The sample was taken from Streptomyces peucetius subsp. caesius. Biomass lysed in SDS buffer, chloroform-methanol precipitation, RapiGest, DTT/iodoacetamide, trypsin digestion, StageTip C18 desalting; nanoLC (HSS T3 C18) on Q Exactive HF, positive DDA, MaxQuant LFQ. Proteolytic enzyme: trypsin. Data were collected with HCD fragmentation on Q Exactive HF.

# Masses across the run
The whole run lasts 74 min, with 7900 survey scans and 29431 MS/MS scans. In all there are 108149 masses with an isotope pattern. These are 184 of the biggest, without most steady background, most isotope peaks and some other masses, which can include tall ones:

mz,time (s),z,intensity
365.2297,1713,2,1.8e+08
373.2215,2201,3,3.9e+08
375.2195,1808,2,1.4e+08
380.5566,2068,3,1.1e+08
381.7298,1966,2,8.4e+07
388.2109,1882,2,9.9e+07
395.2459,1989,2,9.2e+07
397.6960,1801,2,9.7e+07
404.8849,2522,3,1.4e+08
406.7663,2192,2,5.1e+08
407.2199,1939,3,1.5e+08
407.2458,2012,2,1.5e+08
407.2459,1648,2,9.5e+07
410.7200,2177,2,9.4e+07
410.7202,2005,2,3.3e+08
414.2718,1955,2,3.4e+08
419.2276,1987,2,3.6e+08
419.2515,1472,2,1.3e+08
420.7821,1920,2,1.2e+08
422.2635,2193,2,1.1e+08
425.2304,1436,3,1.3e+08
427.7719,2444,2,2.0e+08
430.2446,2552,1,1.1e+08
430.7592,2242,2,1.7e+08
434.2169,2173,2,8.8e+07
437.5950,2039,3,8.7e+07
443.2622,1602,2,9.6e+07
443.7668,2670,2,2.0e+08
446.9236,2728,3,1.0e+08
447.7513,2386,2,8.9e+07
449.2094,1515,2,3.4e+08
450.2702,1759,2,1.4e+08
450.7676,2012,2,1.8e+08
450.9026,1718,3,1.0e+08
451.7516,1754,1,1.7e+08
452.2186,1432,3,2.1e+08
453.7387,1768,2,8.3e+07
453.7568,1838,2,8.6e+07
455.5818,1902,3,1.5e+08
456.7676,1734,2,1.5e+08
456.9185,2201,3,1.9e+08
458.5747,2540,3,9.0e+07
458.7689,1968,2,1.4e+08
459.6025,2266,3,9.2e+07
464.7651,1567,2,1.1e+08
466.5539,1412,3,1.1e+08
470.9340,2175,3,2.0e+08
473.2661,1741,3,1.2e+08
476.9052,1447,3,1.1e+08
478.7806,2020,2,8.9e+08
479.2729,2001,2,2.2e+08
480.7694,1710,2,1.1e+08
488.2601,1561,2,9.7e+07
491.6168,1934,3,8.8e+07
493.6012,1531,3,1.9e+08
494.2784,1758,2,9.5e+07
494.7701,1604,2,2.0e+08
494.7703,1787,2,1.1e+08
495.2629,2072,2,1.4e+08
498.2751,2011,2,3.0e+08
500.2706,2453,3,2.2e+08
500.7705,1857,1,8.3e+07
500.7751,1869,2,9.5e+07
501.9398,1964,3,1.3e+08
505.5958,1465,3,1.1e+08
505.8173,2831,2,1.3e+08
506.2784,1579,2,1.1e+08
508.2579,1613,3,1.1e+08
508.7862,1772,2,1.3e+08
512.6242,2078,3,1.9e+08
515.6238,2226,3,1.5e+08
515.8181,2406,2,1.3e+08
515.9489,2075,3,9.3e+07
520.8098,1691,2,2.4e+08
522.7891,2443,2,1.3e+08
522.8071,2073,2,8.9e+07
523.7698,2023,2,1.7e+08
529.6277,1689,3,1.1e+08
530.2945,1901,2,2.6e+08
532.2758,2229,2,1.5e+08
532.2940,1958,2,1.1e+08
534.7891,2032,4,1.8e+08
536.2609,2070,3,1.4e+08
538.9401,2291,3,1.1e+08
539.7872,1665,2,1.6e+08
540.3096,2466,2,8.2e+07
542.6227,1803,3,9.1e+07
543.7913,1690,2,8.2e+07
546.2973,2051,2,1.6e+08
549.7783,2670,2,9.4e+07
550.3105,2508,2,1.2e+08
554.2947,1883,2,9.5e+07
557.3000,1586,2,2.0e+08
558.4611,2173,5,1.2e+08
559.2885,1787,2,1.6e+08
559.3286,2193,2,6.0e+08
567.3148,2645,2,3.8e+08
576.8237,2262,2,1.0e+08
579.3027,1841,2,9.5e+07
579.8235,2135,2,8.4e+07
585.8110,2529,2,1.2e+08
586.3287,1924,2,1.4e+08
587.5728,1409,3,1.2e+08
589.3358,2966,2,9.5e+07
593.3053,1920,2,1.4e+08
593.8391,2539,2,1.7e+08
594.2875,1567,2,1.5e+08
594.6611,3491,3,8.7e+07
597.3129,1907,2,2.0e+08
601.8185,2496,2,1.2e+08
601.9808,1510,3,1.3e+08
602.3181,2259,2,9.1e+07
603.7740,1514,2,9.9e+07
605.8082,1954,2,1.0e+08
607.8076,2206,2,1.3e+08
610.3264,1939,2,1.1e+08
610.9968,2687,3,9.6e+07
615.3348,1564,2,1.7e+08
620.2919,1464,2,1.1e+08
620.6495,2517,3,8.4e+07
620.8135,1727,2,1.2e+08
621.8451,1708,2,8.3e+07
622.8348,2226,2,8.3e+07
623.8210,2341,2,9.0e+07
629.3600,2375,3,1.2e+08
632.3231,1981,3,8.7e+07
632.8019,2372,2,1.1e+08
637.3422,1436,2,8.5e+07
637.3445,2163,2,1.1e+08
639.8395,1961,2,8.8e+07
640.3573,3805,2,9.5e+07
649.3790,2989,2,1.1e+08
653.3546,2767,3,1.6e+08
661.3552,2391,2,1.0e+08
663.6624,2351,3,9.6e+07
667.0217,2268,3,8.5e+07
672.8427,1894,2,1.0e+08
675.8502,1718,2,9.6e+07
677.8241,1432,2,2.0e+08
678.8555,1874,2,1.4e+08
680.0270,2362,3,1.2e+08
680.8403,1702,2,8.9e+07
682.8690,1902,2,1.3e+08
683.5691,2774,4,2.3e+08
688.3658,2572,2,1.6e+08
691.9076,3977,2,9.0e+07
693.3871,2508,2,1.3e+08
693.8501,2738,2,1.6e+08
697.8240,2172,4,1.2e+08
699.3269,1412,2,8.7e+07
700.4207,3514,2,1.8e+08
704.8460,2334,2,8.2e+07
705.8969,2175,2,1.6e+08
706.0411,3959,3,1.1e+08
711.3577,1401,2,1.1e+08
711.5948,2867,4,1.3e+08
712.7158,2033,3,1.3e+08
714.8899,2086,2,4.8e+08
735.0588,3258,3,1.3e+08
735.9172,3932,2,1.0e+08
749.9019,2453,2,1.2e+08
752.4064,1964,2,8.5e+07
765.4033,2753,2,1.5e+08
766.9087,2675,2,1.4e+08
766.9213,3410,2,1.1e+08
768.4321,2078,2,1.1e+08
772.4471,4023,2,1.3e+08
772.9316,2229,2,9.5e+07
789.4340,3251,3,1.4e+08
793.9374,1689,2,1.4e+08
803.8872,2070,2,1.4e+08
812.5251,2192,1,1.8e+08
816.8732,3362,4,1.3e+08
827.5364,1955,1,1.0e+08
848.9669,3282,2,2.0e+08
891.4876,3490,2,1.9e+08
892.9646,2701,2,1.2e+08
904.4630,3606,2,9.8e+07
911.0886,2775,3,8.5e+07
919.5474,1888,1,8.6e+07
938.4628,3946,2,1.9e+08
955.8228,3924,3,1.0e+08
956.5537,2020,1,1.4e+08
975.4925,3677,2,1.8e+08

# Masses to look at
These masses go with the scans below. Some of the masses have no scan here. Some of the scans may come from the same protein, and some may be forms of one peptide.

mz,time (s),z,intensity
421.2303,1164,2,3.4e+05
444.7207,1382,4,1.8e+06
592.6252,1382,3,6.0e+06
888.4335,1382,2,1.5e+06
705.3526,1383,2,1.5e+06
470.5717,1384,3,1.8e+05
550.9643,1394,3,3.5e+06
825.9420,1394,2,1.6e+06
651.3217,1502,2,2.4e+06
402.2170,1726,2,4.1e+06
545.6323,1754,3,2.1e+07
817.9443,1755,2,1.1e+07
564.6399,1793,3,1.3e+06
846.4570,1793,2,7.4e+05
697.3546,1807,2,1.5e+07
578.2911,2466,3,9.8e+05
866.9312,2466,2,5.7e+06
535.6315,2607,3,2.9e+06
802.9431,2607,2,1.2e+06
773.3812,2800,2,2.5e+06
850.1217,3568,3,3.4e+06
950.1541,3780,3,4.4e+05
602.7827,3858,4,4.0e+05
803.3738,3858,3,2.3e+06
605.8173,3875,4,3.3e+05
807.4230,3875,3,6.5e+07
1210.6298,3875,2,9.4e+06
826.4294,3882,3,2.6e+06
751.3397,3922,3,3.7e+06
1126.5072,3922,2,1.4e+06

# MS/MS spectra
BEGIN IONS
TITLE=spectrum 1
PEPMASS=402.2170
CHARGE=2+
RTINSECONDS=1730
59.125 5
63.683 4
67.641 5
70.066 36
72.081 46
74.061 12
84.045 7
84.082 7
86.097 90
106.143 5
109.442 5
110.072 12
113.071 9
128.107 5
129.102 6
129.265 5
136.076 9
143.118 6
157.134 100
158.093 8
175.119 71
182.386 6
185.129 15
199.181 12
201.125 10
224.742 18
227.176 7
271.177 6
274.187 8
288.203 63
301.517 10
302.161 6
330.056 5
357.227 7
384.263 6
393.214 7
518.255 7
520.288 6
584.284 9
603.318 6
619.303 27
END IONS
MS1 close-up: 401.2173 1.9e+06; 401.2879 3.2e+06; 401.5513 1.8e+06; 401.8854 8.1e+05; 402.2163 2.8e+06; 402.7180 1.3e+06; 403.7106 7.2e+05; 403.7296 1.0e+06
Annotation: 175.119 (y1 +R); 288.203 (y2 +L); 518.255 (y4 +DD); 619.303 (y5 +T); 185.129 (b2 +AI); 158.093 (y1-NH3); 271.177 (y2-NH3); 157.134 (a2); 393.214 (prec-H2O 2+); 74.061 (imm. T); 86.097 (imm. L/I)
Putative peptide: AITDDLR (moderate, 65%)

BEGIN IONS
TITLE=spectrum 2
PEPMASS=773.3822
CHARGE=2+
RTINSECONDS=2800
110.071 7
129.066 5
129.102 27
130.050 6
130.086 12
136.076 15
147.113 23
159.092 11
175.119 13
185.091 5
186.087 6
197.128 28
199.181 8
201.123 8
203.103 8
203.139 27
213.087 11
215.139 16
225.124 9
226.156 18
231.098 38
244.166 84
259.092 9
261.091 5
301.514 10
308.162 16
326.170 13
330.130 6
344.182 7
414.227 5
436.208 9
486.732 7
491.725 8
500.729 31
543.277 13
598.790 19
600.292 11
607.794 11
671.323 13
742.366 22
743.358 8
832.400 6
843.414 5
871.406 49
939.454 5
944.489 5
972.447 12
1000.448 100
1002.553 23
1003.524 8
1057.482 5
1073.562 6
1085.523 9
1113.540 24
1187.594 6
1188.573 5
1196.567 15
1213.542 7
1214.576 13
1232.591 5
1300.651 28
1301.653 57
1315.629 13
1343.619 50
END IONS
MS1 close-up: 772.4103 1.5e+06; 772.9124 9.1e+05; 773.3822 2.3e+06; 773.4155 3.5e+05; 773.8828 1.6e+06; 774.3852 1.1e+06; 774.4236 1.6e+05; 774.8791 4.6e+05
Annotation: 203.139 (y2 +IA); 414.227 (b3 +AWR); 600.292 (b5 +GE); 671.323 (b6 +A); 742.366 (b7 +A); 871.406 (b8 +E); 436.208 (b8 2+); 1000.448 (b9 +E); 500.729 (b9 2+); 1113.540 (b10 +L); 1214.576 (b11 +T); 607.794 (b11 2+); 1343.619 (b12 +E); 491.725 (b9-H2O 2+); 1196.567 (b11-H2O); 598.790 (b11-H2O 2+); 843.414 (a8); 1315.629 (a12); 326.170 (int ELT-H2O); 330.130 (int AEE); 344.182 (int ELT); 159.092 (imm. W)
Putative peptide: AWRGEAAEELTEIA (weak, 50%); else AWRGEAAEEITEIA (weak, 50%)

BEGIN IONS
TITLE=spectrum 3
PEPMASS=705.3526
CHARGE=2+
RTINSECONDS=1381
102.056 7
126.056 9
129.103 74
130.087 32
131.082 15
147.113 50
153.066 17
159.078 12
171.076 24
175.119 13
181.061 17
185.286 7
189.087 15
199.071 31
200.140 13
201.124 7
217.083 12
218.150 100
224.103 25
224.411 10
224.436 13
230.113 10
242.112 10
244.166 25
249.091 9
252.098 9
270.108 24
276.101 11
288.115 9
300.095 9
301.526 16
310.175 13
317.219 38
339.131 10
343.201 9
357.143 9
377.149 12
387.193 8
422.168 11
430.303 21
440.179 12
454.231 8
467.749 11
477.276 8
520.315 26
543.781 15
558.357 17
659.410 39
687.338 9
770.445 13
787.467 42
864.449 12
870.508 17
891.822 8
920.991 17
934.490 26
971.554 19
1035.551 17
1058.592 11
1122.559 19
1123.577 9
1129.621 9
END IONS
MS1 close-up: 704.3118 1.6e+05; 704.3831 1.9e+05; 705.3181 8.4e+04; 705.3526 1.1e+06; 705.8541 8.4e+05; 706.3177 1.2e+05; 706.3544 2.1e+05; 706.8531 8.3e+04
Annotation: 147.113 (y1 +K); 218.150 (y2 +A); 317.219 (y3 +V); 430.303 (y4 +L); 558.357 (y5 +Q); 659.410 (y6 +T); 787.467 (y7 +Q); 1035.551 (y9 +TM[Oxidation]); 217.083 (b2 +ES); 129.103 (y1-H2O); 130.087 (y1-NH3); 200.140 (y2-H2O); 201.124 (y2-NH3); 770.445 (y7-NH3); 870.508 (y8-CH4SO); 971.554 (y9-CH4SO); 1058.592 (y10-CH4SO); 1129.621 (y11-CH4SO); 199.071 (b2-H2O); 270.108 (b3-H2O); 357.143 (b4-H2O); 102.056 (a1); 189.087 (a2); 131.082 (int SA-CO); 159.078 (int SA); 230.113 (int QT); 249.091 (int TM[Oxidation]); 276.101 (int M[Oxidation]Q); 343.201 (int TQL); 377.149 (int TM[Oxidation]Q)
Putative peptide: ESASTM[Oxidation]QTQLVAK (very strong, 99%)

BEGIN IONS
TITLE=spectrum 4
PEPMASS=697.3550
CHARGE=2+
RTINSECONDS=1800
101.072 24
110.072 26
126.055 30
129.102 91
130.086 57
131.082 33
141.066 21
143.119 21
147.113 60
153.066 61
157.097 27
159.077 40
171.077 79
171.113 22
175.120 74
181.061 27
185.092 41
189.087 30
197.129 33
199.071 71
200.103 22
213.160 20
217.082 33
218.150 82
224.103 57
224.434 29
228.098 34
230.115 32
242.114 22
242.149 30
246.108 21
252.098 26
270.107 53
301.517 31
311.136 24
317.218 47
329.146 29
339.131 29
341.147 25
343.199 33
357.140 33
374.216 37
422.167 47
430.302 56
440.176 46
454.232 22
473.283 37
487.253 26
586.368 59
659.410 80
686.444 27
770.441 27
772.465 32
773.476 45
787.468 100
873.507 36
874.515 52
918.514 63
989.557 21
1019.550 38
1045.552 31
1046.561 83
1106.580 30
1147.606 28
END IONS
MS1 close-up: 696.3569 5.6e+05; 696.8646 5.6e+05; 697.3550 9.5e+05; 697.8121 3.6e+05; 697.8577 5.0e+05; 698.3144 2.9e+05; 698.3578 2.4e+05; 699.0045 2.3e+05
Relative to scan 3, the neutral mass is about 16.00 Da lighter. The peaks in common include that scan's b2, y1, y2, y3, y4, y6 and y7. Shifted by that mass: scan 3's y9 to 1019.550.
Annotation: 147.113 (y1 +K); 218.150 (y2 +A); 317.218 (y3 +V); 430.302 (y4 +L); 659.410 (y6 +TQ); 787.468 (y7 +Q); 918.514 (y8 +M); 1019.550 (y9 +T); 1106.580 (y10 +S); 217.082 (b2 +ES); 129.102 (y1-H2O); 130.086 (y1-NH3); 770.441 (y7-NH3); 199.071 (b2-H2O); 270.107 (b3-H2O); 357.140 (b4-H2O); 189.087 (a2); 228.098 (int SAS-H2O); 246.108 (int SAS); 343.199 (int TQL); 101.072 (imm. Q)
Putative peptide: ESASTMQTQLVAK (very strong, 99%)

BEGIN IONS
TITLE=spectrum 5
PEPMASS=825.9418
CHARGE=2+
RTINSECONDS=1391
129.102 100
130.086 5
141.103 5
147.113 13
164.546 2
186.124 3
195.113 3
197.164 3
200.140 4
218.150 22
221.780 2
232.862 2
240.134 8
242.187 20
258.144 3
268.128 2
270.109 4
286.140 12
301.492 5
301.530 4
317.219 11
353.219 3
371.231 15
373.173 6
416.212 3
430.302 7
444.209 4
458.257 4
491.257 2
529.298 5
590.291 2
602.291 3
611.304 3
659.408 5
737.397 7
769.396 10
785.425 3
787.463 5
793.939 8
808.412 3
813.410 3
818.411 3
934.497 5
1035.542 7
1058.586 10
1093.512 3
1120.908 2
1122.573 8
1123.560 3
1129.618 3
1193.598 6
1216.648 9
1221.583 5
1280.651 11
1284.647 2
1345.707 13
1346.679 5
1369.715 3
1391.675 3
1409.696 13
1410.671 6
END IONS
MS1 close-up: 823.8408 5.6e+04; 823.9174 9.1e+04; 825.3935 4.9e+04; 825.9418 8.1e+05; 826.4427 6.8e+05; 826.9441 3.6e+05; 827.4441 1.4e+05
Compared with scan 3, this peptide measures about 241.18 Da heavier. Recurring here: that scan's y1, y2, y3, y4, y6, y7 and y9. Moved by the same mass: that scan's b2 to 458.257 (b4 here).
Annotation: 147.113 (y1 +K); 218.150 (y2 +A); 317.219 (y3 +V); 430.302 (y4 +L); 659.408 (y6 +TQ); 787.463 (y7 +Q); 934.497 (y8 +M[Oxidation]); 1035.542 (y9 +T); 1122.573 (y10 +S); 1193.598 (y11 +A); 1280.651 (y12 +S); 1409.696 (y13 +E); 769.396 (y14 2+ +K); 242.187 (b2 +IK); 371.231 (b3 +E); 458.257 (b4 +S); 529.298 (b5 +A); 1093.512 (b10); 1221.583 (b11 +Q); 611.304 (b11 2+); 129.102 (y1-H2O); 130.086 (y1-NH3); 200.140 (y2-H2O); 1058.586 (y10-CH4SO); 1129.618 (y11-CH4SO); 1216.648 (y12-CH4SO); 1391.675 (y13-H2O); 737.397 (y14-CH4SO 2+); 353.219 (b3-H2O); 602.291 (b11-H2O 2+); 793.939 (prec-CH4SO 2+); 240.134 (int KE-H2O); 258.144 (int KE); 416.212 (int KESA)
Putative peptide: IKESASTM[Oxidation]QTQLVAK (very strong, 99%)

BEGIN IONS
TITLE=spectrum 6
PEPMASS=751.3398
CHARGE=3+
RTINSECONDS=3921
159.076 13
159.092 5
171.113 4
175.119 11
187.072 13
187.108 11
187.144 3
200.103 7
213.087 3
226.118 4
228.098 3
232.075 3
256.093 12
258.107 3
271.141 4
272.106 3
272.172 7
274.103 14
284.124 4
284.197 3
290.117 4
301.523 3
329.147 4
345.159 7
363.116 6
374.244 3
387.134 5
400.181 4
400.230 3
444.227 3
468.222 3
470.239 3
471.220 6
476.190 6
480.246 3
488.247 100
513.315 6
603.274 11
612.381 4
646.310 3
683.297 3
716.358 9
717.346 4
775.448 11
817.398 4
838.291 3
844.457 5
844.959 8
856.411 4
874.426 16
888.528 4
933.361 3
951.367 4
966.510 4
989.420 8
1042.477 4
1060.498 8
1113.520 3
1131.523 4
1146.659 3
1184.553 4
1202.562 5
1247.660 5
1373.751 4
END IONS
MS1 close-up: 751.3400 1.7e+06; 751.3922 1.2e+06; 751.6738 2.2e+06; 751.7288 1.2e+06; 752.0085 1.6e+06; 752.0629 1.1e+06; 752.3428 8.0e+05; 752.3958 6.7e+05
Annotation: 175.119 (y1 +R); 488.247 (y4 +PSE); 603.274 (y5 +D); 716.358 (y6 +I); 817.398 (y7 +T); 874.426 (y8 +G); 1060.498 (y10 +AD); 1131.523 (y11 +A); 1202.562 (y12 +A); 187.072 (b2 +DA); 274.103 (b3 +S); 838.291 (b8); 951.367 (b9 +L); 470.239 (y4-H2O); 471.220 (y4-NH3); 856.411 (y8-H2O); 1042.477 (y10-H2O); 1113.520 (y11-H2O); 1184.553 (y12-H2O); 256.093 (b3-H2O); 387.134 (b4-H2O); 933.361 (b9-H2O); 159.076 (a2); 171.113 (int VA); 213.087 (int DP); 232.075 (int C[Carbamidomethyl]A); 258.107 (int AAD); 272.106 (int ASM-H2O); 284.197 (int ALV); 290.117 (int ASM); 329.147 (int AAAD); 345.159 (int C[Carbamidomethyl]AL); 363.116 (int AMC[Carbamidomethyl]); 444.227 (int C[Carbamidomethyl]ALV)
Putative peptide: DASMAMC[Carbamidomethyl]ALVAAADGTIDPSER (very strong, 99%)
Another precursor seems to contribute: AQAEPDAPVPTWTLYVLQPR (3+), giving 200.103 (b2); 271.141 (b3); 272.172 (y2); 400.181 (b4); 400.230 (y3); 513.315 (y4); 612.381 (y5); 683.297 (b7); 775.448 (y6); 888.528 (y7); 1373.751 (y11)

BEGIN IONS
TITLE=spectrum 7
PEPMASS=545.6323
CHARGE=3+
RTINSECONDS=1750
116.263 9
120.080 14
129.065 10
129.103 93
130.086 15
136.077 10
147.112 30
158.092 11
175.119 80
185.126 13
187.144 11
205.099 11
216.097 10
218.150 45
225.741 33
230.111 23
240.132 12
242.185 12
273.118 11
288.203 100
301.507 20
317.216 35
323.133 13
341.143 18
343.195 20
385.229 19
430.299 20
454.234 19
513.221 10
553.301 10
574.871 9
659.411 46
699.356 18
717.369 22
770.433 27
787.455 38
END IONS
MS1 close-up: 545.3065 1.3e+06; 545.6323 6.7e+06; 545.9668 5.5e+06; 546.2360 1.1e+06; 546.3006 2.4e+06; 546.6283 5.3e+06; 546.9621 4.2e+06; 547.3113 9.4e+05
Compared with scan 5, this peptide measures about 15.99 Da lighter. The peaks in common include that scan's b2, y1, y2, y3, y4, y6 and y7.
Annotation: 147.112 (y1 +K); 218.150 (y2 +A); 317.216 (y3 +V); 430.299 (y4 +L); 659.411 (y6 +TQ); 787.455 (y7 +Q); 242.185 (b2 +IK); 717.369 (b7); 129.103 (y1-H2O); 130.086 (y1-NH3); 770.433 (y7-NH3); 385.229 (y7-H2O 2+); 699.356 (b7-H2O); 343.195 (int TQL)
Putative peptide: IKESASTMQTQLVAK (very strong, 99%)

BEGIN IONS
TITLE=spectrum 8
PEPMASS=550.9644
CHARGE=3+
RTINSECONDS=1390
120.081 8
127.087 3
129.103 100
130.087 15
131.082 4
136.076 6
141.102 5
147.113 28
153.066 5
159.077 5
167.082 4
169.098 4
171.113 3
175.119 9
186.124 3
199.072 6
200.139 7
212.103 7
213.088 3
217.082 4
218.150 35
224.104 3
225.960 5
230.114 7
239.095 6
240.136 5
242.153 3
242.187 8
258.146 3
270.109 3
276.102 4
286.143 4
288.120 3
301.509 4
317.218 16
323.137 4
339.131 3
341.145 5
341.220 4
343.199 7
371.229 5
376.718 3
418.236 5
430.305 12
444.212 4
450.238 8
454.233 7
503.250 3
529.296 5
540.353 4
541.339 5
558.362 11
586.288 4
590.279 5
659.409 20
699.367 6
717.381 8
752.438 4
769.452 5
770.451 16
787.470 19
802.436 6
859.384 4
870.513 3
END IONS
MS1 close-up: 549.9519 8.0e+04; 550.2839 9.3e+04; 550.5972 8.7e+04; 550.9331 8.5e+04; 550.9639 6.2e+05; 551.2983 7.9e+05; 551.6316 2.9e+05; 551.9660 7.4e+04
The same neutral mass as scan 5, at another charge and at about the same time. The peaks in common include that scan's b3, b5, y1, y2, y3, y4, y6 and y7.
Annotation: 147.113 (y1 +K); 218.150 (y2 +A); 317.218 (y3 +V); 430.305 (y4 +L); 558.362 (y5 +Q); 659.409 (y6 +T); 787.470 (y7 +Q); 242.187 (b2 +IK); 371.229 (b3 +E); 529.296 (b5 +SA); 717.381 (b7 +ST); 129.103 (y1-H2O); 130.087 (y1-NH3); 200.139 (y2-H2O); 541.339 (y5-NH3); 769.452 (y7-H2O); 770.451 (y7-NH3); 699.367 (b7-H2O); 131.082 (int SA-CO); 159.077 (int SA); 171.113 (int VA); 199.072 (int ES-H2O); 212.103 (int QT-H2O); 217.082 (int ES); 230.114 (int QT); 240.136 (int KE-H2O); 258.146 (int KE); 270.109 (int ESA-H2O); 276.102 (int M[Oxidation]Q); 288.120 (int ESA); 341.220 (int QLV); 343.199 (int TQL)
Putative peptide: IKESASTM[Oxidation]QTQLVAK (very strong, 99%)

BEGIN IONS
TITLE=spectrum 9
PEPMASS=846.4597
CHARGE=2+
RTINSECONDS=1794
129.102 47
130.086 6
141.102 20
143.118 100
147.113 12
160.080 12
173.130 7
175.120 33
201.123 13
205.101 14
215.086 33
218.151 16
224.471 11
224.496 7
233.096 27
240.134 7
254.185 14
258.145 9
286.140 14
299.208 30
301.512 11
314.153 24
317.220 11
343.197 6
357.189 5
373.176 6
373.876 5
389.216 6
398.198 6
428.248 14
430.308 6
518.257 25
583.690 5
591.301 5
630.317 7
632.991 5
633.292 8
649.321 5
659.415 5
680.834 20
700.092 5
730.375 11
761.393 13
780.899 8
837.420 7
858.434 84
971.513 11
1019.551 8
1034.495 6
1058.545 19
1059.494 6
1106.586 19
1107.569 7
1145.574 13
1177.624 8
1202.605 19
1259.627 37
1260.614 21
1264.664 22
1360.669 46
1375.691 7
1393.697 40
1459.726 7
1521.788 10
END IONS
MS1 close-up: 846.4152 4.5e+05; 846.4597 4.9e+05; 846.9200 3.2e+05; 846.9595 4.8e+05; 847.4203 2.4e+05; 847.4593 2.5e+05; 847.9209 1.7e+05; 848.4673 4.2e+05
Against scan 7, this peptide measures about 57.03 Da heavier. Shared peaks include that scan's y1, y2, y3, y4 and y6. Shifted by that mass: that scan's b2 to 299.208.
Annotation: 147.113 (y1 +K); 218.151 (y2 +A); 317.220 (y3 +V); 430.308 (y4 +L); 659.415 (y6 +TQ); 1019.551 (y9 +TMQ); 1106.586 (y10 +S); 1177.624 (y11 +A); 1264.664 (y12 +S); 1393.697 (y13 +E); 1521.788 (y14 +K); 761.393 (y14 2+); 299.208 (b2 +[Carbamidomethyl]-IK); 428.248 (b3 +E); 1375.691 (b12); 129.102 (y1-H2O); 130.086 (y1-NH3); 201.123 (y2-NH3); 143.118 (a1); 343.197 (int TQL)
Putative peptide: [Carbamidomethyl]-IKESASTMQTQLVAK (strong, 85%)

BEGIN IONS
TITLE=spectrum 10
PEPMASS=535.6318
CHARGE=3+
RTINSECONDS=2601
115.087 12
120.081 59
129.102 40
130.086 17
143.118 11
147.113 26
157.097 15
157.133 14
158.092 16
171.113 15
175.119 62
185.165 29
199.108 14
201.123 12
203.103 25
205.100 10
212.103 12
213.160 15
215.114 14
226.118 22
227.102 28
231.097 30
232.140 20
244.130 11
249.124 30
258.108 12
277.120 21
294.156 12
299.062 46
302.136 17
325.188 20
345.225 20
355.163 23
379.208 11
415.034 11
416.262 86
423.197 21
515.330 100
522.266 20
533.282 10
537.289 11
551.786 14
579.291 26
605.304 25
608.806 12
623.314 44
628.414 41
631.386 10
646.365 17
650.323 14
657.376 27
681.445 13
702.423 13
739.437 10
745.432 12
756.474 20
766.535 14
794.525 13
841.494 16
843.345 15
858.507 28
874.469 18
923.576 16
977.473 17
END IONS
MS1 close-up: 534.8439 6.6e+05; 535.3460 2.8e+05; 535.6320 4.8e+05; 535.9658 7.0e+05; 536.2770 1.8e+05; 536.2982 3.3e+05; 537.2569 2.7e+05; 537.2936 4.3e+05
Annotation: 175.119 (y1 +R); 232.140 (y2 +G); 345.225 (y3 +I); 416.262 (y4 +A); 515.330 (y5 +V); 628.414 (y6 +L); 756.474 (y7 +Q); 157.097 (b2 +VG); 294.156 (b3 +H); 423.197 (b4 +E); 212.103 (b4 2+); 522.266 (b5 +V); 623.314 (b6 +T); 977.473 (b9 +PEQ); 158.092 (y1-NH3); 215.114 (y2-NH3); 605.304 (b6-H2O); 129.102 (a2); 143.118 (int VA-CO); 171.113 (int VA); 185.165 (int LV-CO); 199.108 (int TP); 201.123 (int VT); 213.160 (int LV); 227.102 (int PE); 258.108 (int EQ); 355.163 (int PEQ)
Putative peptide: VGHEVTPEQLVAIGR (very strong, 99%)

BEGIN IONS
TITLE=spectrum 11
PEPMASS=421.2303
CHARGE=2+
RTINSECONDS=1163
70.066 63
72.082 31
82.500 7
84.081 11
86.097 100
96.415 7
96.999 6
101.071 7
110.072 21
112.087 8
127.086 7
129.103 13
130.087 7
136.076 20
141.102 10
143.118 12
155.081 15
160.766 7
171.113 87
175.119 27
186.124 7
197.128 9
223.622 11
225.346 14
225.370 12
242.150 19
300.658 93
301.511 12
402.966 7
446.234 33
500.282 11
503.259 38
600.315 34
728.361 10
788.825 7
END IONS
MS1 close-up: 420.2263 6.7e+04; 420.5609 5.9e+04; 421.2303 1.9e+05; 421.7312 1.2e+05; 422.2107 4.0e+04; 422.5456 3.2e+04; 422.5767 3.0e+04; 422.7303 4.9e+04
Annotation: 175.119 (y1 +R); 446.234 (y4 +PSS); 223.622 (y4 2+); 503.259 (y5 +G); 600.315 (y6 +P); 300.658 (y6 2+); 728.361 (y8 +GA); 171.113 (b2 +IG); 242.150 (b3 +A); 143.118 (a2); 127.086 (int PG-CO); 155.081 (int PG); 70.066 (imm. P); 86.097 (imm. L/I); 112.087 (imm. R-NH3)
Putative peptide: IGAPGPSSR (very strong, 99%)

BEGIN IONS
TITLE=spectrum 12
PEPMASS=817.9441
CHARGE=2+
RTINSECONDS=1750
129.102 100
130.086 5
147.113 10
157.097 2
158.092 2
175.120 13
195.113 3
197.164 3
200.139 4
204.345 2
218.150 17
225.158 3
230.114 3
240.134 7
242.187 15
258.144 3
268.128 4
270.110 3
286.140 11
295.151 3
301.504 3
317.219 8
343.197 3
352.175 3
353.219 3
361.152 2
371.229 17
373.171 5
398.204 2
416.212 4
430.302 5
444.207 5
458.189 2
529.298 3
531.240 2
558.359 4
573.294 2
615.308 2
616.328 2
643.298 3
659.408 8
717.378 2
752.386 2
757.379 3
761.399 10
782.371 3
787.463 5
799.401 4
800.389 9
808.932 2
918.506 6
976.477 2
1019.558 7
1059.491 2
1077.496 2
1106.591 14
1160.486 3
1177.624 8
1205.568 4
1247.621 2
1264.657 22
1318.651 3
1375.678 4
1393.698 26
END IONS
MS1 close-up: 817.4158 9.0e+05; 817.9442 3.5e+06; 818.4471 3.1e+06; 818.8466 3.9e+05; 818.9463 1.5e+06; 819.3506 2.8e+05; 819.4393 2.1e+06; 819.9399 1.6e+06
The same neutral mass as scan 7, in a different charge state and at about the same time. Shared peaks include that scan's b2, b7, y1, y2, y3, y4, y6 and y7.
Annotation: 147.113 (y1 +K); 218.150 (y2 +A); 317.219 (y3 +V); 430.302 (y4 +L); 558.359 (y5 +Q); 659.408 (y6 +T); 787.463 (y7 +Q); 918.506 (y8 +M); 1019.558 (y9 +T); 1106.591 (y10 +S); 1177.624 (y11 +A); 1264.657 (y12 +S); 1393.698 (y13 +E); 761.399 (y14 2+ +K); 242.187 (b2 +IK); 371.229 (b3 +E); 529.298 (b5 +SA); 616.328 (b6 +S); 717.378 (b7 +T); 976.477 (b9 +MQ); 129.102 (y1-H2O); 130.086 (y1-NH3); 200.139 (y2-H2O); 1247.621 (y12-NH3); 1375.678 (y13-H2O); 225.158 (b2-NH3); 353.219 (b3-H2O); 808.932 (prec-H2O 2+); 230.114 (int QT); 240.134 (int KE-H2O); 258.144 (int KE); 343.197 (int TQL); 361.152 (int TMQ); 416.212 (int KESA)
Putative peptide: IKESASTMQTQLVAK (very strong, 99%)

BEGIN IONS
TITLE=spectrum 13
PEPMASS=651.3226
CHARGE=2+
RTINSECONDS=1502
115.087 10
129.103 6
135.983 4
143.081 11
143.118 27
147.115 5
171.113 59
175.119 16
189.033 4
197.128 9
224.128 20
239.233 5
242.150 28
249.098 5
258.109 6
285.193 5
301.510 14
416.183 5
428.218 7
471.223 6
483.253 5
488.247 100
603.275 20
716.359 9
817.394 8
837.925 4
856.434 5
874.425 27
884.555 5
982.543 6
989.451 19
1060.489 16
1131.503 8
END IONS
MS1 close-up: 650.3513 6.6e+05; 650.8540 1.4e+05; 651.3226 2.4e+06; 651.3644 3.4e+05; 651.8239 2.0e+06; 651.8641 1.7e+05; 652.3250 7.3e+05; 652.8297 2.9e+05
Compared with scan 6, this peptide measures about 950.37 Da lighter. Shared peaks include that scan's y1, y4, y5, y6, y8 and y10.
Annotation: 175.119 (y1 +R); 488.247 (y4 +PSE); 603.275 (y5 +D); 716.359 (y6 +I); 874.425 (y8 +GT); 989.451 (y9 +D); 1060.489 (y10 +A); 171.113 (b2 +VA); 242.150 (b3 +A); 428.218 (b5 +AD); 471.223 (y4-NH3); 143.118 (a2); 115.087 (int AA-CO); 143.081 (int AA); 258.109 (int AAD)
Putative peptide: VAAADGTIDPSER (very strong, 99%)

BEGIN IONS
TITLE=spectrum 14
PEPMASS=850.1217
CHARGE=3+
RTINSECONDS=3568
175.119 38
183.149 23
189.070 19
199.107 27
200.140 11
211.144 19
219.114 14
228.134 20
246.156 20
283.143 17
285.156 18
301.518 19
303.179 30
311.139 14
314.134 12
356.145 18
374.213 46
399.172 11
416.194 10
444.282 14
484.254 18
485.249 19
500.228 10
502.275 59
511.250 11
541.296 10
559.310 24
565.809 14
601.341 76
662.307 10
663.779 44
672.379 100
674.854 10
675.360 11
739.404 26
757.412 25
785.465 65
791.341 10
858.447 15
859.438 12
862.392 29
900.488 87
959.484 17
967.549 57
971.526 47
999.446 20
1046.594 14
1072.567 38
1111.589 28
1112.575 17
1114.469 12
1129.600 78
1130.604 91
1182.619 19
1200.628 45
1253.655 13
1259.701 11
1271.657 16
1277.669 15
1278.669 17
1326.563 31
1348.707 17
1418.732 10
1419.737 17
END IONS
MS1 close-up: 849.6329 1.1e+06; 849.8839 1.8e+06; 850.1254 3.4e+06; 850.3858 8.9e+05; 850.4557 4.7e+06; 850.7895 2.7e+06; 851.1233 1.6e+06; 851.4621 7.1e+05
Annotation: 175.119 (y1 +R); 246.156 (y2 +A); 374.213 (y3 +Q); 502.275 (y4 +Q); 601.341 (y5 +V); 672.379 (y6 +A); 785.465 (y7 +L); 900.488 (y8 +D); 971.526 (y9 +A); 1072.567 (y10 +T); 1129.600 (y11 +G); 1200.628 (y12 +A); 1271.657 (y13 +A); 1418.732 (y14 +F); 444.282 (b4); 559.310 (b5 +D); 757.412 (b7 +PT); 967.549 (b9 +PL); 1130.604 (b10 +Y); 565.809 (b10 2+); 1277.669 (b11 +F); 1348.707 (b12 +A); 674.854 (b12 2+); 1419.737 (b13 +A); 485.249 (y4-NH3); 1111.589 (y11-H2O); 1112.575 (y11-NH3); 1182.619 (y12-H2O); 1253.655 (y13-H2O); 541.296 (b5-H2O); 739.404 (b7-H2O); 183.149 (int PL-CO); 199.107 (int PT); 200.140 (int VQ-CO); 211.144 (int PL); 219.114 (int FA); 228.134 (int VQ); 283.143 (int YF-CO); 311.139 (int YF); 314.134 (int TDP); 675.360 (b12 2+ iso1); 1278.669 (b11 iso1)
Putative peptide: KTLTDPTPLYFAAGTADLAVQQAR (very strong, 99%)
Another precursor seems to contribute: MGINLTPEEKFEVFGDFDPDDHAEETEQR (4+), giving 189.070 (b2); 303.179 (y2); 416.194 (b4); 662.307 (y5); 862.392 (y7); 999.446 (y8); 1114.469 (y9)

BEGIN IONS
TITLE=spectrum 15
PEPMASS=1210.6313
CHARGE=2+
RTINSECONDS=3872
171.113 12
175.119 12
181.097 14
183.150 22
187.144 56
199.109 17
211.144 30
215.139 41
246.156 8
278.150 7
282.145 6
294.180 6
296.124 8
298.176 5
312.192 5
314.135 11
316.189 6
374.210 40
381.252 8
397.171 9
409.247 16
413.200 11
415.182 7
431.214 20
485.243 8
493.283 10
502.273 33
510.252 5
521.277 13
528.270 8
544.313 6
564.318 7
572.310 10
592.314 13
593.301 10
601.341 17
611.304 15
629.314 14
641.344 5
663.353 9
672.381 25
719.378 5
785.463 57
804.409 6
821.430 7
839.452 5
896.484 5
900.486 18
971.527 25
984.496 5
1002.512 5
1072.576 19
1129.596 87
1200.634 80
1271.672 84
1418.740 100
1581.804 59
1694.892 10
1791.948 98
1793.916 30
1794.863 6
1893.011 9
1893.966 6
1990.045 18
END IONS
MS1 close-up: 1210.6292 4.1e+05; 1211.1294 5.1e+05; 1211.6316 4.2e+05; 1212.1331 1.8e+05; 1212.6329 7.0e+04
Compared with scan 14, this peptide measures about 128.10 Da lighter. The peaks in common include scan 14's y7, y8, y9, y10, y11, y12, y13 and y14. Moved by the same mass: scan 14's b4 to 316.189 (b3 here), b5 to 431.214 (b4 here), b7 to 629.314 (b6 here), b9 to 839.452 (b8 here), b10 to 1002.512 (b9 here).
Annotation: 175.119 (y1 +R); 246.156 (y2 +A); 502.273 (y4 +QQ); 601.341 (y5 +V); 672.381 (y6 +A); 785.463 (y7 +L); 900.486 (y8 +D); 971.527 (y9 +A); 1072.576 (y10 +T); 1129.596 (y11 +G); 1200.634 (y12 +A); 1271.672 (y13 +A); 1418.740 (y14 +F); 1581.804 (y15 +Y); 1694.892 (y16 +L); 1791.948 (y17 +P); 1990.045 (y19 +PT); 215.139 (b2 +TL); 316.189 (b3 +T); 431.214 (b4 +D); 528.270 (b5 +P); 629.314 (b6 +T); 839.452 (b8 +PL); 1002.512 (b9 +Y); 485.243 (y4-NH3); 592.314 (y12-NH3 2+); 298.176 (b3-H2O); 413.200 (b4-H2O); 510.252 (b5-H2O); 611.304 (b6-H2O); 984.496 (b9-H2O); 187.144 (a2); 171.113 (int AV); 181.097 (int PT-H2O); 183.150 (int PL-CO); 199.109 (int PT); 211.144 (int PL); 294.180 (int TPL-H2O); 296.124 (int TDP-H2O); 312.192 (int TPL); 314.135 (int TDP); 374.210 (int PLY); 409.247 (int PTPL); 415.182 (int TDPT); 521.277 (int PLYF); 572.310 (int PTPLY); 663.353 (int PLYFAA); 719.378 (int PTPLYF)
Putative peptide: TLTDPTPLYFAAGTADLAVQQAR (very strong, 99%)

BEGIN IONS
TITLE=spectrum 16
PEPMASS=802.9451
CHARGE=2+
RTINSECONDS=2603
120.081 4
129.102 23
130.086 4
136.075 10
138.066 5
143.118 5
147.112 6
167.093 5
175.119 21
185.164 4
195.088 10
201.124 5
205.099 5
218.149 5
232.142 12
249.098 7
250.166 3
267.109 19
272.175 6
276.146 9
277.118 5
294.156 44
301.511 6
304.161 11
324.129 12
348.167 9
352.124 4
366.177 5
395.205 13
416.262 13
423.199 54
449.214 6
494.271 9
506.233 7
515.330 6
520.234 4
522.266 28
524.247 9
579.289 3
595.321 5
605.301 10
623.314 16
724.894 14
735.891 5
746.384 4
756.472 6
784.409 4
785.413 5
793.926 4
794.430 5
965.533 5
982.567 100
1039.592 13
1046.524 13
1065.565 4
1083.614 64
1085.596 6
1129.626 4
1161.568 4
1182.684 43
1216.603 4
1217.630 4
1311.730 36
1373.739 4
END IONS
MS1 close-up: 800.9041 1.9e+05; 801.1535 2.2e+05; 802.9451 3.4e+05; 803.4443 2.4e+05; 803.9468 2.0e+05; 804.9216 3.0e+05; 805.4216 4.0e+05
Same neutral mass as scan 10, at another charge and at about the same time. The peaks in common include that scan's b4, b5, b6, y1, y2, y4, y5 and y7.
Annotation: 175.119 (y1 +R); 232.142 (y2 +G); 416.262 (y4 +AI); 515.330 (y5 +V); 756.472 (y7 +QL); 982.567 (y9 +PE); 1083.614 (y10 +T); 1182.684 (y11 +V); 1311.730 (y12 +E); 724.894 (y13 2+ +H); 294.156 (b3 +VGH); 423.199 (b4 +E); 522.266 (b5 +V); 623.314 (b6 +T); 1373.739 (b13); 965.533 (y9-NH3); 276.146 (b3-H2O); 605.301 (b6-H2O); 129.102 (a2); 395.205 (a4); 494.271 (a5); 595.321 (a6); 794.430 (prec-NH3 2+); 167.093 (int GH-CO); 195.088 (int GH); 201.124 (int VT); 249.098 (int HE-H2O); 267.109 (int HE); 324.129 (int GHE); 348.167 (int HEV-H2O); 366.177 (int HEV)
Putative peptide: VGHEVTPEQLVAIGR (very strong, 99%)

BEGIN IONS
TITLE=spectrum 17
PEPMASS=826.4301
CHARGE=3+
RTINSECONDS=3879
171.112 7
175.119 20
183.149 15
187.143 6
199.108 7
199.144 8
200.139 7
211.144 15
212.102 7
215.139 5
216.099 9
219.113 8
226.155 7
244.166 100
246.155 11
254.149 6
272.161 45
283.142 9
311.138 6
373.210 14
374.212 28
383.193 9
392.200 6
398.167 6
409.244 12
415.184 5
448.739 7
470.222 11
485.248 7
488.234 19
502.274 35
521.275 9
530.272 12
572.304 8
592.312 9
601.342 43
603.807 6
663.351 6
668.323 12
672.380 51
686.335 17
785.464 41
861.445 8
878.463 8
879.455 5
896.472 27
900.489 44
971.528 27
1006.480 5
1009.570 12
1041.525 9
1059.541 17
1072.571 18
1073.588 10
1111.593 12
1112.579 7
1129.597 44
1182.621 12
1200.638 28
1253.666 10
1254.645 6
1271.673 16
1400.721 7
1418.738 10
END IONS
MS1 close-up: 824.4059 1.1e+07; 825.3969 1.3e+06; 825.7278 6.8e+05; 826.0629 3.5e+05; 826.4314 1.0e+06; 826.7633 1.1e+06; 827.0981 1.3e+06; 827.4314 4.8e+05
Annotation: 175.119 (y1 +R); 246.155 (y2 +A); 374.212 (y3 +Q); 502.274 (y4 +Q); 601.342 (y5 +V); 672.380 (y6 +A); 785.464 (y7 +L); 900.489 (y8 +D); 971.528 (y9 +A); 1072.571 (y10 +T); 1129.597 (y11 +G); 1200.638 (y12 +A); 1271.673 (y13 +A); 1418.738 (y14 +F); 272.161 (b2 +[Carbamidomethyl]-TL); 373.210 (b3 +T); 488.234 (b4 +D); 686.335 (b6 +PT); 896.472 (b8 +PL); 1059.541 (b9 +Y); 485.248 (y4-NH3); 1111.593 (y11-H2O); 1112.579 (y11-NH3); 1182.621 (y12-H2O); 592.312 (y12-NH3 2+); 1253.666 (y13-H2O); 1254.645 (y13-NH3); 1400.721 (y14-H2O); 254.149 (b2-H2O); 470.222 (b4-H2O); 668.323 (b6-H2O); 878.463 (b8-H2O); 1041.525 (b9-H2O); 244.166 (a2); 171.112 (int AV); 183.149 (int PL-CO); 187.143 (int LT-CO); 199.108 (int PT); 211.144 (int PL); 215.139 (int LT); 219.113 (int FA); 283.142 (int YF-CO); 311.138 (int YF); 409.244 (int PTPL); 415.184 (int TDPT); 521.275 (int PLYF); 572.304 (int PTPLY); 663.351 (int PLYFAA)
Putative peptide: [Carbamidomethyl]-TLTDPTPLYFAAGTADLAVQQAR (weak, 40%)

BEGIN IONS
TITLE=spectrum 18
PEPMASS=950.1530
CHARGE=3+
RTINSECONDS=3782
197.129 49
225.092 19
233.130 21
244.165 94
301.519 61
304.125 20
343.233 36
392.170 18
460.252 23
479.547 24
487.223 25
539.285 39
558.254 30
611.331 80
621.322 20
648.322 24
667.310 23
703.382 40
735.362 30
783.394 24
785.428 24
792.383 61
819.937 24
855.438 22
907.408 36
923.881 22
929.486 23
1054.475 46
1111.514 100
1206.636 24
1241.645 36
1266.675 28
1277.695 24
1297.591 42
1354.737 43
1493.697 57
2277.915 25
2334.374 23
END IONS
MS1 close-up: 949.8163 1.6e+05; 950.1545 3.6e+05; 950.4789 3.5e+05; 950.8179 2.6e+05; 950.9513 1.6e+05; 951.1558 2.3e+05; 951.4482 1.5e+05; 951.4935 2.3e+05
Annotation: 460.252 (y4); 648.322 (y6 +ST); 735.362 (y7 +S); 792.383 (y8 +G); 907.408 (y9 +D); 1054.475 (y10 +F); 1111.514 (y11 +G); 1297.591 (y12 +W); 1493.697 (y14 +PV); 343.233 (b3 +TKI); 703.382 (b7); 1241.645 (b13); 621.322 (b13 2+); 1354.737 (b14 +L); 783.394 (b8-NH3); 197.129 (int PV); 539.285 (int PAGLAE)
Putative peptide: TKIMTGAPAGLAELPVWGFDGSSTNQAK with an M+1 precursor (strong, 90%)

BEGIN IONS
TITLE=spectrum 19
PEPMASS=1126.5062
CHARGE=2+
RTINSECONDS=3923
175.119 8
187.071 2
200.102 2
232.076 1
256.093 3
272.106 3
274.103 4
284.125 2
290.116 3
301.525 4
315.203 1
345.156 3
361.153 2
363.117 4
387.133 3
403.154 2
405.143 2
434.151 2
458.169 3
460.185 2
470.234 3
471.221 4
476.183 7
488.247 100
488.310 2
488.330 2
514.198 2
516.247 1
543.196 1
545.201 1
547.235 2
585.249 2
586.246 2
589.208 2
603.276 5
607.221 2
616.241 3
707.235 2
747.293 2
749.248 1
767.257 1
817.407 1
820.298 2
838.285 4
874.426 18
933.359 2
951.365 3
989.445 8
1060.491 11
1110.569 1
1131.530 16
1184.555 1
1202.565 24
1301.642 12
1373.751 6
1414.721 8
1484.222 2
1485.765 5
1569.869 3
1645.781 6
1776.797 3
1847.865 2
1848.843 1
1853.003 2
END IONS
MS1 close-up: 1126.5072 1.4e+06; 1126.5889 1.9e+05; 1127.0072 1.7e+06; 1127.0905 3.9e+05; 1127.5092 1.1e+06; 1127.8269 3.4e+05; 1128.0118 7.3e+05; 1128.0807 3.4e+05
The same neutral mass as scan 6, at another charge and at about the same time. Shared peaks include that scan's y1, y4, y5, y7, y8, y10, y11 and y12.
Annotation: 175.119 (y1 +R); 488.247 (y4 +PSE); 603.276 (y5 +D); 817.407 (y7 +TI); 874.426 (y8 +G); 989.445 (y9 +D); 1060.491 (y10 +A); 1131.530 (y11 +A); 1202.565 (y12 +A); 1301.642 (y13 +V); 1414.721 (y14 +L); 1485.765 (y15 +A); 1645.781 (y16 +C[Carbamidomethyl]); 1776.797 (y17 +M); 1847.865 (y18 +A); 187.071 (b2 +DA); 274.103 (b3 +S); 405.143 (b4 +M); 476.183 (b5 +A); 607.221 (b6 +M); 767.257 (b7 +C[Carbamidomethyl]); 838.285 (b8 +A); 951.365 (b9 +L); 470.234 (y4-H2O); 471.221 (y4-NH3); 586.246 (y5-NH3); 1184.555 (y12-H2O); 256.093 (b3-H2O); 387.133 (b4-H2O); 458.169 (b5-H2O); 589.208 (b6-H2O); 749.248 (b7-H2O); 933.359 (b9-H2O); 232.076 (int C[Carbamidomethyl]A); 272.106 (int ASM-H2O); 290.116 (int ASM); 361.153 (int ASMA); 363.117 (int AMC[Carbamidomethyl]); 434.151 (int AMC[Carbamidomethyl]A)
Putative peptide: DASMAMC[Carbamidomethyl]ALVAAADGTIDPSER (very strong, 99%)

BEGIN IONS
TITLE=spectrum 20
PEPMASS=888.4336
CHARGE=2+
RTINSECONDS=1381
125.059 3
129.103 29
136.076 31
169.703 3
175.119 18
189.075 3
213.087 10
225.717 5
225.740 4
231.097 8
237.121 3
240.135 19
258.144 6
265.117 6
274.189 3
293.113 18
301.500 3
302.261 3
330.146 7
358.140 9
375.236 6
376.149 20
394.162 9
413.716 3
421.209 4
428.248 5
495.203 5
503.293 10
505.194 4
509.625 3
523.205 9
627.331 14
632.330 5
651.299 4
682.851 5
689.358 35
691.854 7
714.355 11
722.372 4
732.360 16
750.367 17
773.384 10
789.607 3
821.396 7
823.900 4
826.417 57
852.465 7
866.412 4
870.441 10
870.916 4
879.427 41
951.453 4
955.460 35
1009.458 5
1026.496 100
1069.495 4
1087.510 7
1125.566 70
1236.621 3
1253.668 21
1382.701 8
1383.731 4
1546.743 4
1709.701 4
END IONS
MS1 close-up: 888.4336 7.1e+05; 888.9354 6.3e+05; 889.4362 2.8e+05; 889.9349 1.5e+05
Annotation: 175.119 (y1 +R); 274.189 (y2 +V); 375.236 (y3 +T); 503.293 (y4 +Q); 632.330 (y5 +E); 689.358 (y6 +G); 826.417 (y7 +H); 413.716 (y7 2+); 955.460 (y8 +E); 1026.496 (y9 +A); 1125.566 (y10 +V); 1253.668 (y11 +K); 627.331 (y11 2+); 1382.701 (y12 +E); 691.854 (y12 2+); 773.384 (y13 2+ +Y); 823.900 (y14 2+ +T); 231.097 (b2 +ET); 394.162 (b3 +Y); 523.205 (b4 +E); 651.299 (b5 +K); 750.367 (b6 +V); 821.396 (b7 +A); 1087.510 (b9 +EH); 1009.458 (y9-NH3); 1236.621 (y11-NH3); 682.851 (y12-H2O 2+); 213.087 (b2-H2O); 376.149 (b3-H2O); 505.194 (b4-H2O); 732.360 (b6-H2O); 1069.495 (b9-H2O); 722.372 (a6); 879.427 (prec-H2O 2+); 237.121 (int TY-CO); 240.135 (int EK-H2O); 258.144 (int EK); 265.117 (int TY); 293.113 (int YE); 421.209 (int YEK); 428.248 (int EKVA); 136.076 (imm. Y)
Putative peptide: ETYEKVAEHGEQTVR (very strong, 99%)

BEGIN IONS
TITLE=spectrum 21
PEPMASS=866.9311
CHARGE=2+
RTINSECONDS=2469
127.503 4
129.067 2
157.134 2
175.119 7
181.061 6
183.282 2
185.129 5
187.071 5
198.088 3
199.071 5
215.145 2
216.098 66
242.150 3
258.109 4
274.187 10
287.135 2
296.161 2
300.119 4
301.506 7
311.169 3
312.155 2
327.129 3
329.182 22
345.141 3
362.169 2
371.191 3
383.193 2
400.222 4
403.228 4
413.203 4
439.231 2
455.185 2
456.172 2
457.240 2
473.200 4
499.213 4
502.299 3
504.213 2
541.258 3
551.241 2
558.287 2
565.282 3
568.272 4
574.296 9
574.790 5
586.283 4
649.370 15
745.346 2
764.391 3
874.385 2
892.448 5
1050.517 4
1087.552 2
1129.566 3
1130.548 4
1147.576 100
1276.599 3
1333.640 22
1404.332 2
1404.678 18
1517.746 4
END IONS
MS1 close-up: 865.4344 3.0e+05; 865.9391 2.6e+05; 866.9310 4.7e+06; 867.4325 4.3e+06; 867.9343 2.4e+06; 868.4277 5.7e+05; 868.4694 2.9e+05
Annotation: 175.119 (y1 +R); 274.187 (y2 +V); 403.228 (y3 +E); 502.299 (y4 +V); 649.370 (y5 +F); 764.391 (y6 +D); 892.448 (y7 +Q); 1050.517 (y9 +GT); 1147.576 (y10 +P); 574.296 (y10 2+); 1276.599 (y11 +E); 1333.640 (y12 +G); 1404.678 (y13 +A); 1517.746 (y14 +I); 216.098 (b2 +SQ); 329.182 (b3 +I); 400.222 (b4 +A); 457.240 (b5 +G); 586.283 (b6 +E); 1129.566 (y10-H2O); 1130.548 (y10-NH3); 565.282 (y10-H2O 2+); 198.088 (b2-H2O); 199.071 (b2-NH3); 311.169 (b3-H2O); 312.155 (b3-NH3); 383.193 (b4-NH3); 439.231 (b5-H2O); 568.272 (b6-H2O); 558.287 (a6); 129.067 (int AG); 157.134 (int IA-CO); 185.129 (int IA); 187.071 (int GE); 242.150 (int QI); 258.109 (int AGE); 287.135 (int GTQ); 327.129 (int TQD-H2O); 345.141 (int TQD); 362.169 (int DFV); 371.191 (int IAGE); 499.213 (int PGTQD)
Putative peptide: SQIAGEPGTQDFVEVR (very strong, 99%)

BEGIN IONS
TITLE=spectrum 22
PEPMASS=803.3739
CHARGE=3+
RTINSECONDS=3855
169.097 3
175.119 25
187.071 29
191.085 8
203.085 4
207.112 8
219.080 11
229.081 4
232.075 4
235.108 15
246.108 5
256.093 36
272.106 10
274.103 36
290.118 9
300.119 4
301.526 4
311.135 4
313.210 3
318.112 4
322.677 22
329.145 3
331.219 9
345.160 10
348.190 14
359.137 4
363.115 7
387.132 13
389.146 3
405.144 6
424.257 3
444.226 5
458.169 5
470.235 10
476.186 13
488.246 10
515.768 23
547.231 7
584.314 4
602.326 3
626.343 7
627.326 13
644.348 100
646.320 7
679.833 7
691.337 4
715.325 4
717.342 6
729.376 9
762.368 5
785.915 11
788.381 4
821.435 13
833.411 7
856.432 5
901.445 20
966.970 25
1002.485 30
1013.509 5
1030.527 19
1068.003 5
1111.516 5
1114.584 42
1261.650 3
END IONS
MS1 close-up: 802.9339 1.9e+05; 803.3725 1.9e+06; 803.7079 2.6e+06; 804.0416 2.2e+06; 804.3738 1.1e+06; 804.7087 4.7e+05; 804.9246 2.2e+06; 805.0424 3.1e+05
Relative to scan 19, this peptide measures about 156.10 Da heavier. Recurring here: that scan's b2, b3, b4, b5 and y1. Moved by the same mass: that scan's y4 to 644.348 (y5 here), y8 to 1030.527 (y9 here).
Annotation: 175.119 (y1 +R); 331.219 (y2 +R); 644.348 (y5 +PSE); 322.677 (y5 2+); 1030.527 (y9); 515.768 (y9 2+); 679.833 (y13 2+); 729.376 (y14 2+ +V); 785.915 (y15 2+ +L); 821.435 (y16 2+ +A); 901.445 (y17 2+ +C[Carbamidomethyl]); 966.970 (y18 2+ +M); 1002.485 (y19 2+ +A); 1068.003 (y20 2+ +M); 1111.516 (y21 2+ +S); 187.071 (b2 +DA); 274.103 (b3 +S); 405.144 (b4 +M); 476.186 (b5 +A); 313.210 (y2-H2O); 626.343 (y5-H2O); 627.326 (y5-NH3); 1013.509 (y9-NH3); 256.093 (b3-H2O); 387.132 (b4-H2O); 458.169 (b5-H2O); 246.108 (a3); 191.085 (int SM-CO); 203.085 (int MA); 219.080 (int SM); 232.075 (int C[Carbamidomethyl]A); 272.106 (int ASM-H2O); 290.118 (int ASM); 300.119 (int DPS); 329.145 (int AAAD); 345.160 (int C[Carbamidomethyl]AL); 363.115 (int AMC[Carbamidomethyl]); 444.226 (int C[Carbamidomethyl]ALV); 470.235 (int PSER)
Putative peptide: DASMAMC[Carbamidomethyl]ALVAAADGTIDPSERR (very strong, 99%)

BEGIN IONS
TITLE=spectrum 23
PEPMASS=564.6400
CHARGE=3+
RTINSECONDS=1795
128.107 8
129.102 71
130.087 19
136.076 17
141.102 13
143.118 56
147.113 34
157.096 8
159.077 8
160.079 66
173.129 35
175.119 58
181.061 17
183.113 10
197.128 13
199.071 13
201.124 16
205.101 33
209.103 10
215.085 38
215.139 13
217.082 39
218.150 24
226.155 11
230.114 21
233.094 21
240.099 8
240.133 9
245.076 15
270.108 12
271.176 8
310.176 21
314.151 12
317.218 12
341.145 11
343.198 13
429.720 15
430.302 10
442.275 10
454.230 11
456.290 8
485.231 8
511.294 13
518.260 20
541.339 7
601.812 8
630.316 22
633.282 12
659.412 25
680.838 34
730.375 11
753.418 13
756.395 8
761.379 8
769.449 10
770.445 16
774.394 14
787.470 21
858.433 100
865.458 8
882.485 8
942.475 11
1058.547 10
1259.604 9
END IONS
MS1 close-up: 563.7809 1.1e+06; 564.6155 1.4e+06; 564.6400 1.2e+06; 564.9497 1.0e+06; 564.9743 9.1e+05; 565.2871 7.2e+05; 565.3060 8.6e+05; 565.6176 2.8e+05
Same neutral mass as scan 9, in a different charge state and at about the same time. Shared peaks include scan 9's y1, y2, y3, y4 and y6.
Annotation: 147.113 (y1 +K); 218.150 (y2 +A); 317.218 (y3 +V); 430.302 (y4 +L); 659.412 (y6 +TQ); 787.470 (y7 +Q); 774.394 (b7); 129.102 (y1-H2O); 130.087 (y1-NH3); 201.124 (y2-NH3); 541.339 (y5-NH3); 769.449 (y7-H2O); 770.445 (y7-NH3); 141.102 (b2-H2O 2+); 756.395 (b7-H2O); 143.118 (a1); 343.198 (int TQL)
Putative peptide: [Carbamidomethyl]-IKESASTMQTQLVAK (weak, 50%); else IK[Carbamidomethyl]ESASTMQTQLVAK (very weak, 15%)

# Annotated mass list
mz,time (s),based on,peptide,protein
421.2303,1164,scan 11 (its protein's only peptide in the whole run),IGAPGPSSR,pth (rests on one peptide)
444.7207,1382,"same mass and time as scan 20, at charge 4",ETYEKVAEHGEQTVR,Heparin-binding hemagglutinin (A0ABY6I8D3)
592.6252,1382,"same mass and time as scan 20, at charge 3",ETYEKVAEHGEQTVR,Heparin-binding hemagglutinin (A0ABY6I8D3)
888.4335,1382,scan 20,ETYEKVAEHGEQTVR,Heparin-binding hemagglutinin (A0ABY6I8D3)
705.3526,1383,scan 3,ESASTM[Oxidation]QTQLVAK,Tellurite resistance TerB family protein (A0ABY6I864)
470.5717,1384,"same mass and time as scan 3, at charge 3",ESASTM[Oxidation]QTQLVAK,Tellurite resistance TerB family protein (A0ABY6I864)
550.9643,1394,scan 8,IKESASTM[Oxidation]QTQLVAK,Tellurite resistance TerB family protein (A0ABY6I864)
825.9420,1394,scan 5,IKESASTM[Oxidation]QTQLVAK,Tellurite resistance TerB family protein (A0ABY6I864)
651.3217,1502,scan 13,VAAADGTIDPSER,Tellurite resistance TerB family protein (A0ABY6I864)
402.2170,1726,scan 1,AITDDLR (uncertain),"Heparin-binding hemagglutinin (A0ABY6I8D3), if the peptide is right"
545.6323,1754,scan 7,IKESASTMQTQLVAK,Tellurite resistance TerB family protein (A0ABY6I864)
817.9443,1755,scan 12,IKESASTMQTQLVAK,Tellurite resistance TerB family protein (A0ABY6I864)
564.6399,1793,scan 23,[Carbamidomethyl]-IKESASTMQTQLVAK (uncertain),"Tellurite resistance TerB family protein (A0ABY6I864), if the peptide is right"
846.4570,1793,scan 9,[Carbamidomethyl]-IKESASTMQTQLVAK,Tellurite resistance TerB family protein (A0ABY6I864)
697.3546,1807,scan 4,ESASTMQTQLVAK,Tellurite resistance TerB family protein (A0ABY6I864)
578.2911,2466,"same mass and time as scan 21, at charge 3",SQIAGEPGTQDFVEVR,-
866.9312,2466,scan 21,SQIAGEPGTQDFVEVR,-
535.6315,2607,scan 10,VGHEVTPEQLVAIGR,-
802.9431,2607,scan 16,VGHEVTPEQLVAIGR,-
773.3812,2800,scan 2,AWRGEAAEELTEIA (I or L uncertain),Heparin-binding hemagglutinin (A0ABY6I8D3)
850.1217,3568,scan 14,KTLTDPTPLYFAAGTADLAVQQAR,Heparin-binding hemagglutinin (A0ABY6I8D3)
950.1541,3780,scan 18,TKIMTGAPAGLAELPVWGFDGSSTNQAK with an M+1 precursor,-
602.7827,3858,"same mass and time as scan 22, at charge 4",DASMAMC[Carbamidomethyl]ALVAAADGTIDPSERR,Tellurite resistance TerB family protein (A0ABY6I864)
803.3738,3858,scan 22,DASMAMC[Carbamidomethyl]ALVAAADGTIDPSERR,Tellurite resistance TerB family protein (A0ABY6I864)
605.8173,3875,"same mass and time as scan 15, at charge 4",TLTDPTPLYFAAGTADLAVQQAR,Heparin-binding hemagglutinin (A0ABY6I8D3)
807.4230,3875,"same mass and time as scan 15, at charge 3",TLTDPTPLYFAAGTADLAVQQAR,Heparin-binding hemagglutinin (A0ABY6I8D3)
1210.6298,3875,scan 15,TLTDPTPLYFAAGTADLAVQQAR,Heparin-binding hemagglutinin (A0ABY6I8D3)
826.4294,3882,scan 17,[Carbamidomethyl]-TLTDPTPLYFAAGTADLAVQQAR (only a guess),"Heparin-binding hemagglutinin (A0ABY6I8D3), if the peptide is right"
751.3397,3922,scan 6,DASMAMC[Carbamidomethyl]ALVAAADGTIDPSER,Tellurite resistance TerB family protein (A0ABY6I864)
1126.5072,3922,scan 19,DASMAMC[Carbamidomethyl]ALVAAADGTIDPSER,Tellurite resistance TerB family protein (A0ABY6I864)

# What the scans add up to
- Scans 2, 14, 15 and 20: 4 peptides of Heparin-binding hemagglutinin (OGH68_16720, A0ABY6I8D3). These scans cover residues 9-32 and 117-145 of its 204 residues. Scans 1 and 17 may belong here too.
- Scans 3, 4, 5, 6, 7, 8, 9, 12, 13, 19 and 22: 5 peptides of Tellurite resistance TerB family protein (OGH68_17955, A0ABY6I864). These scans cover residues 7-21 and 32-54 of its 151 residues. Scan 23 may belong here too.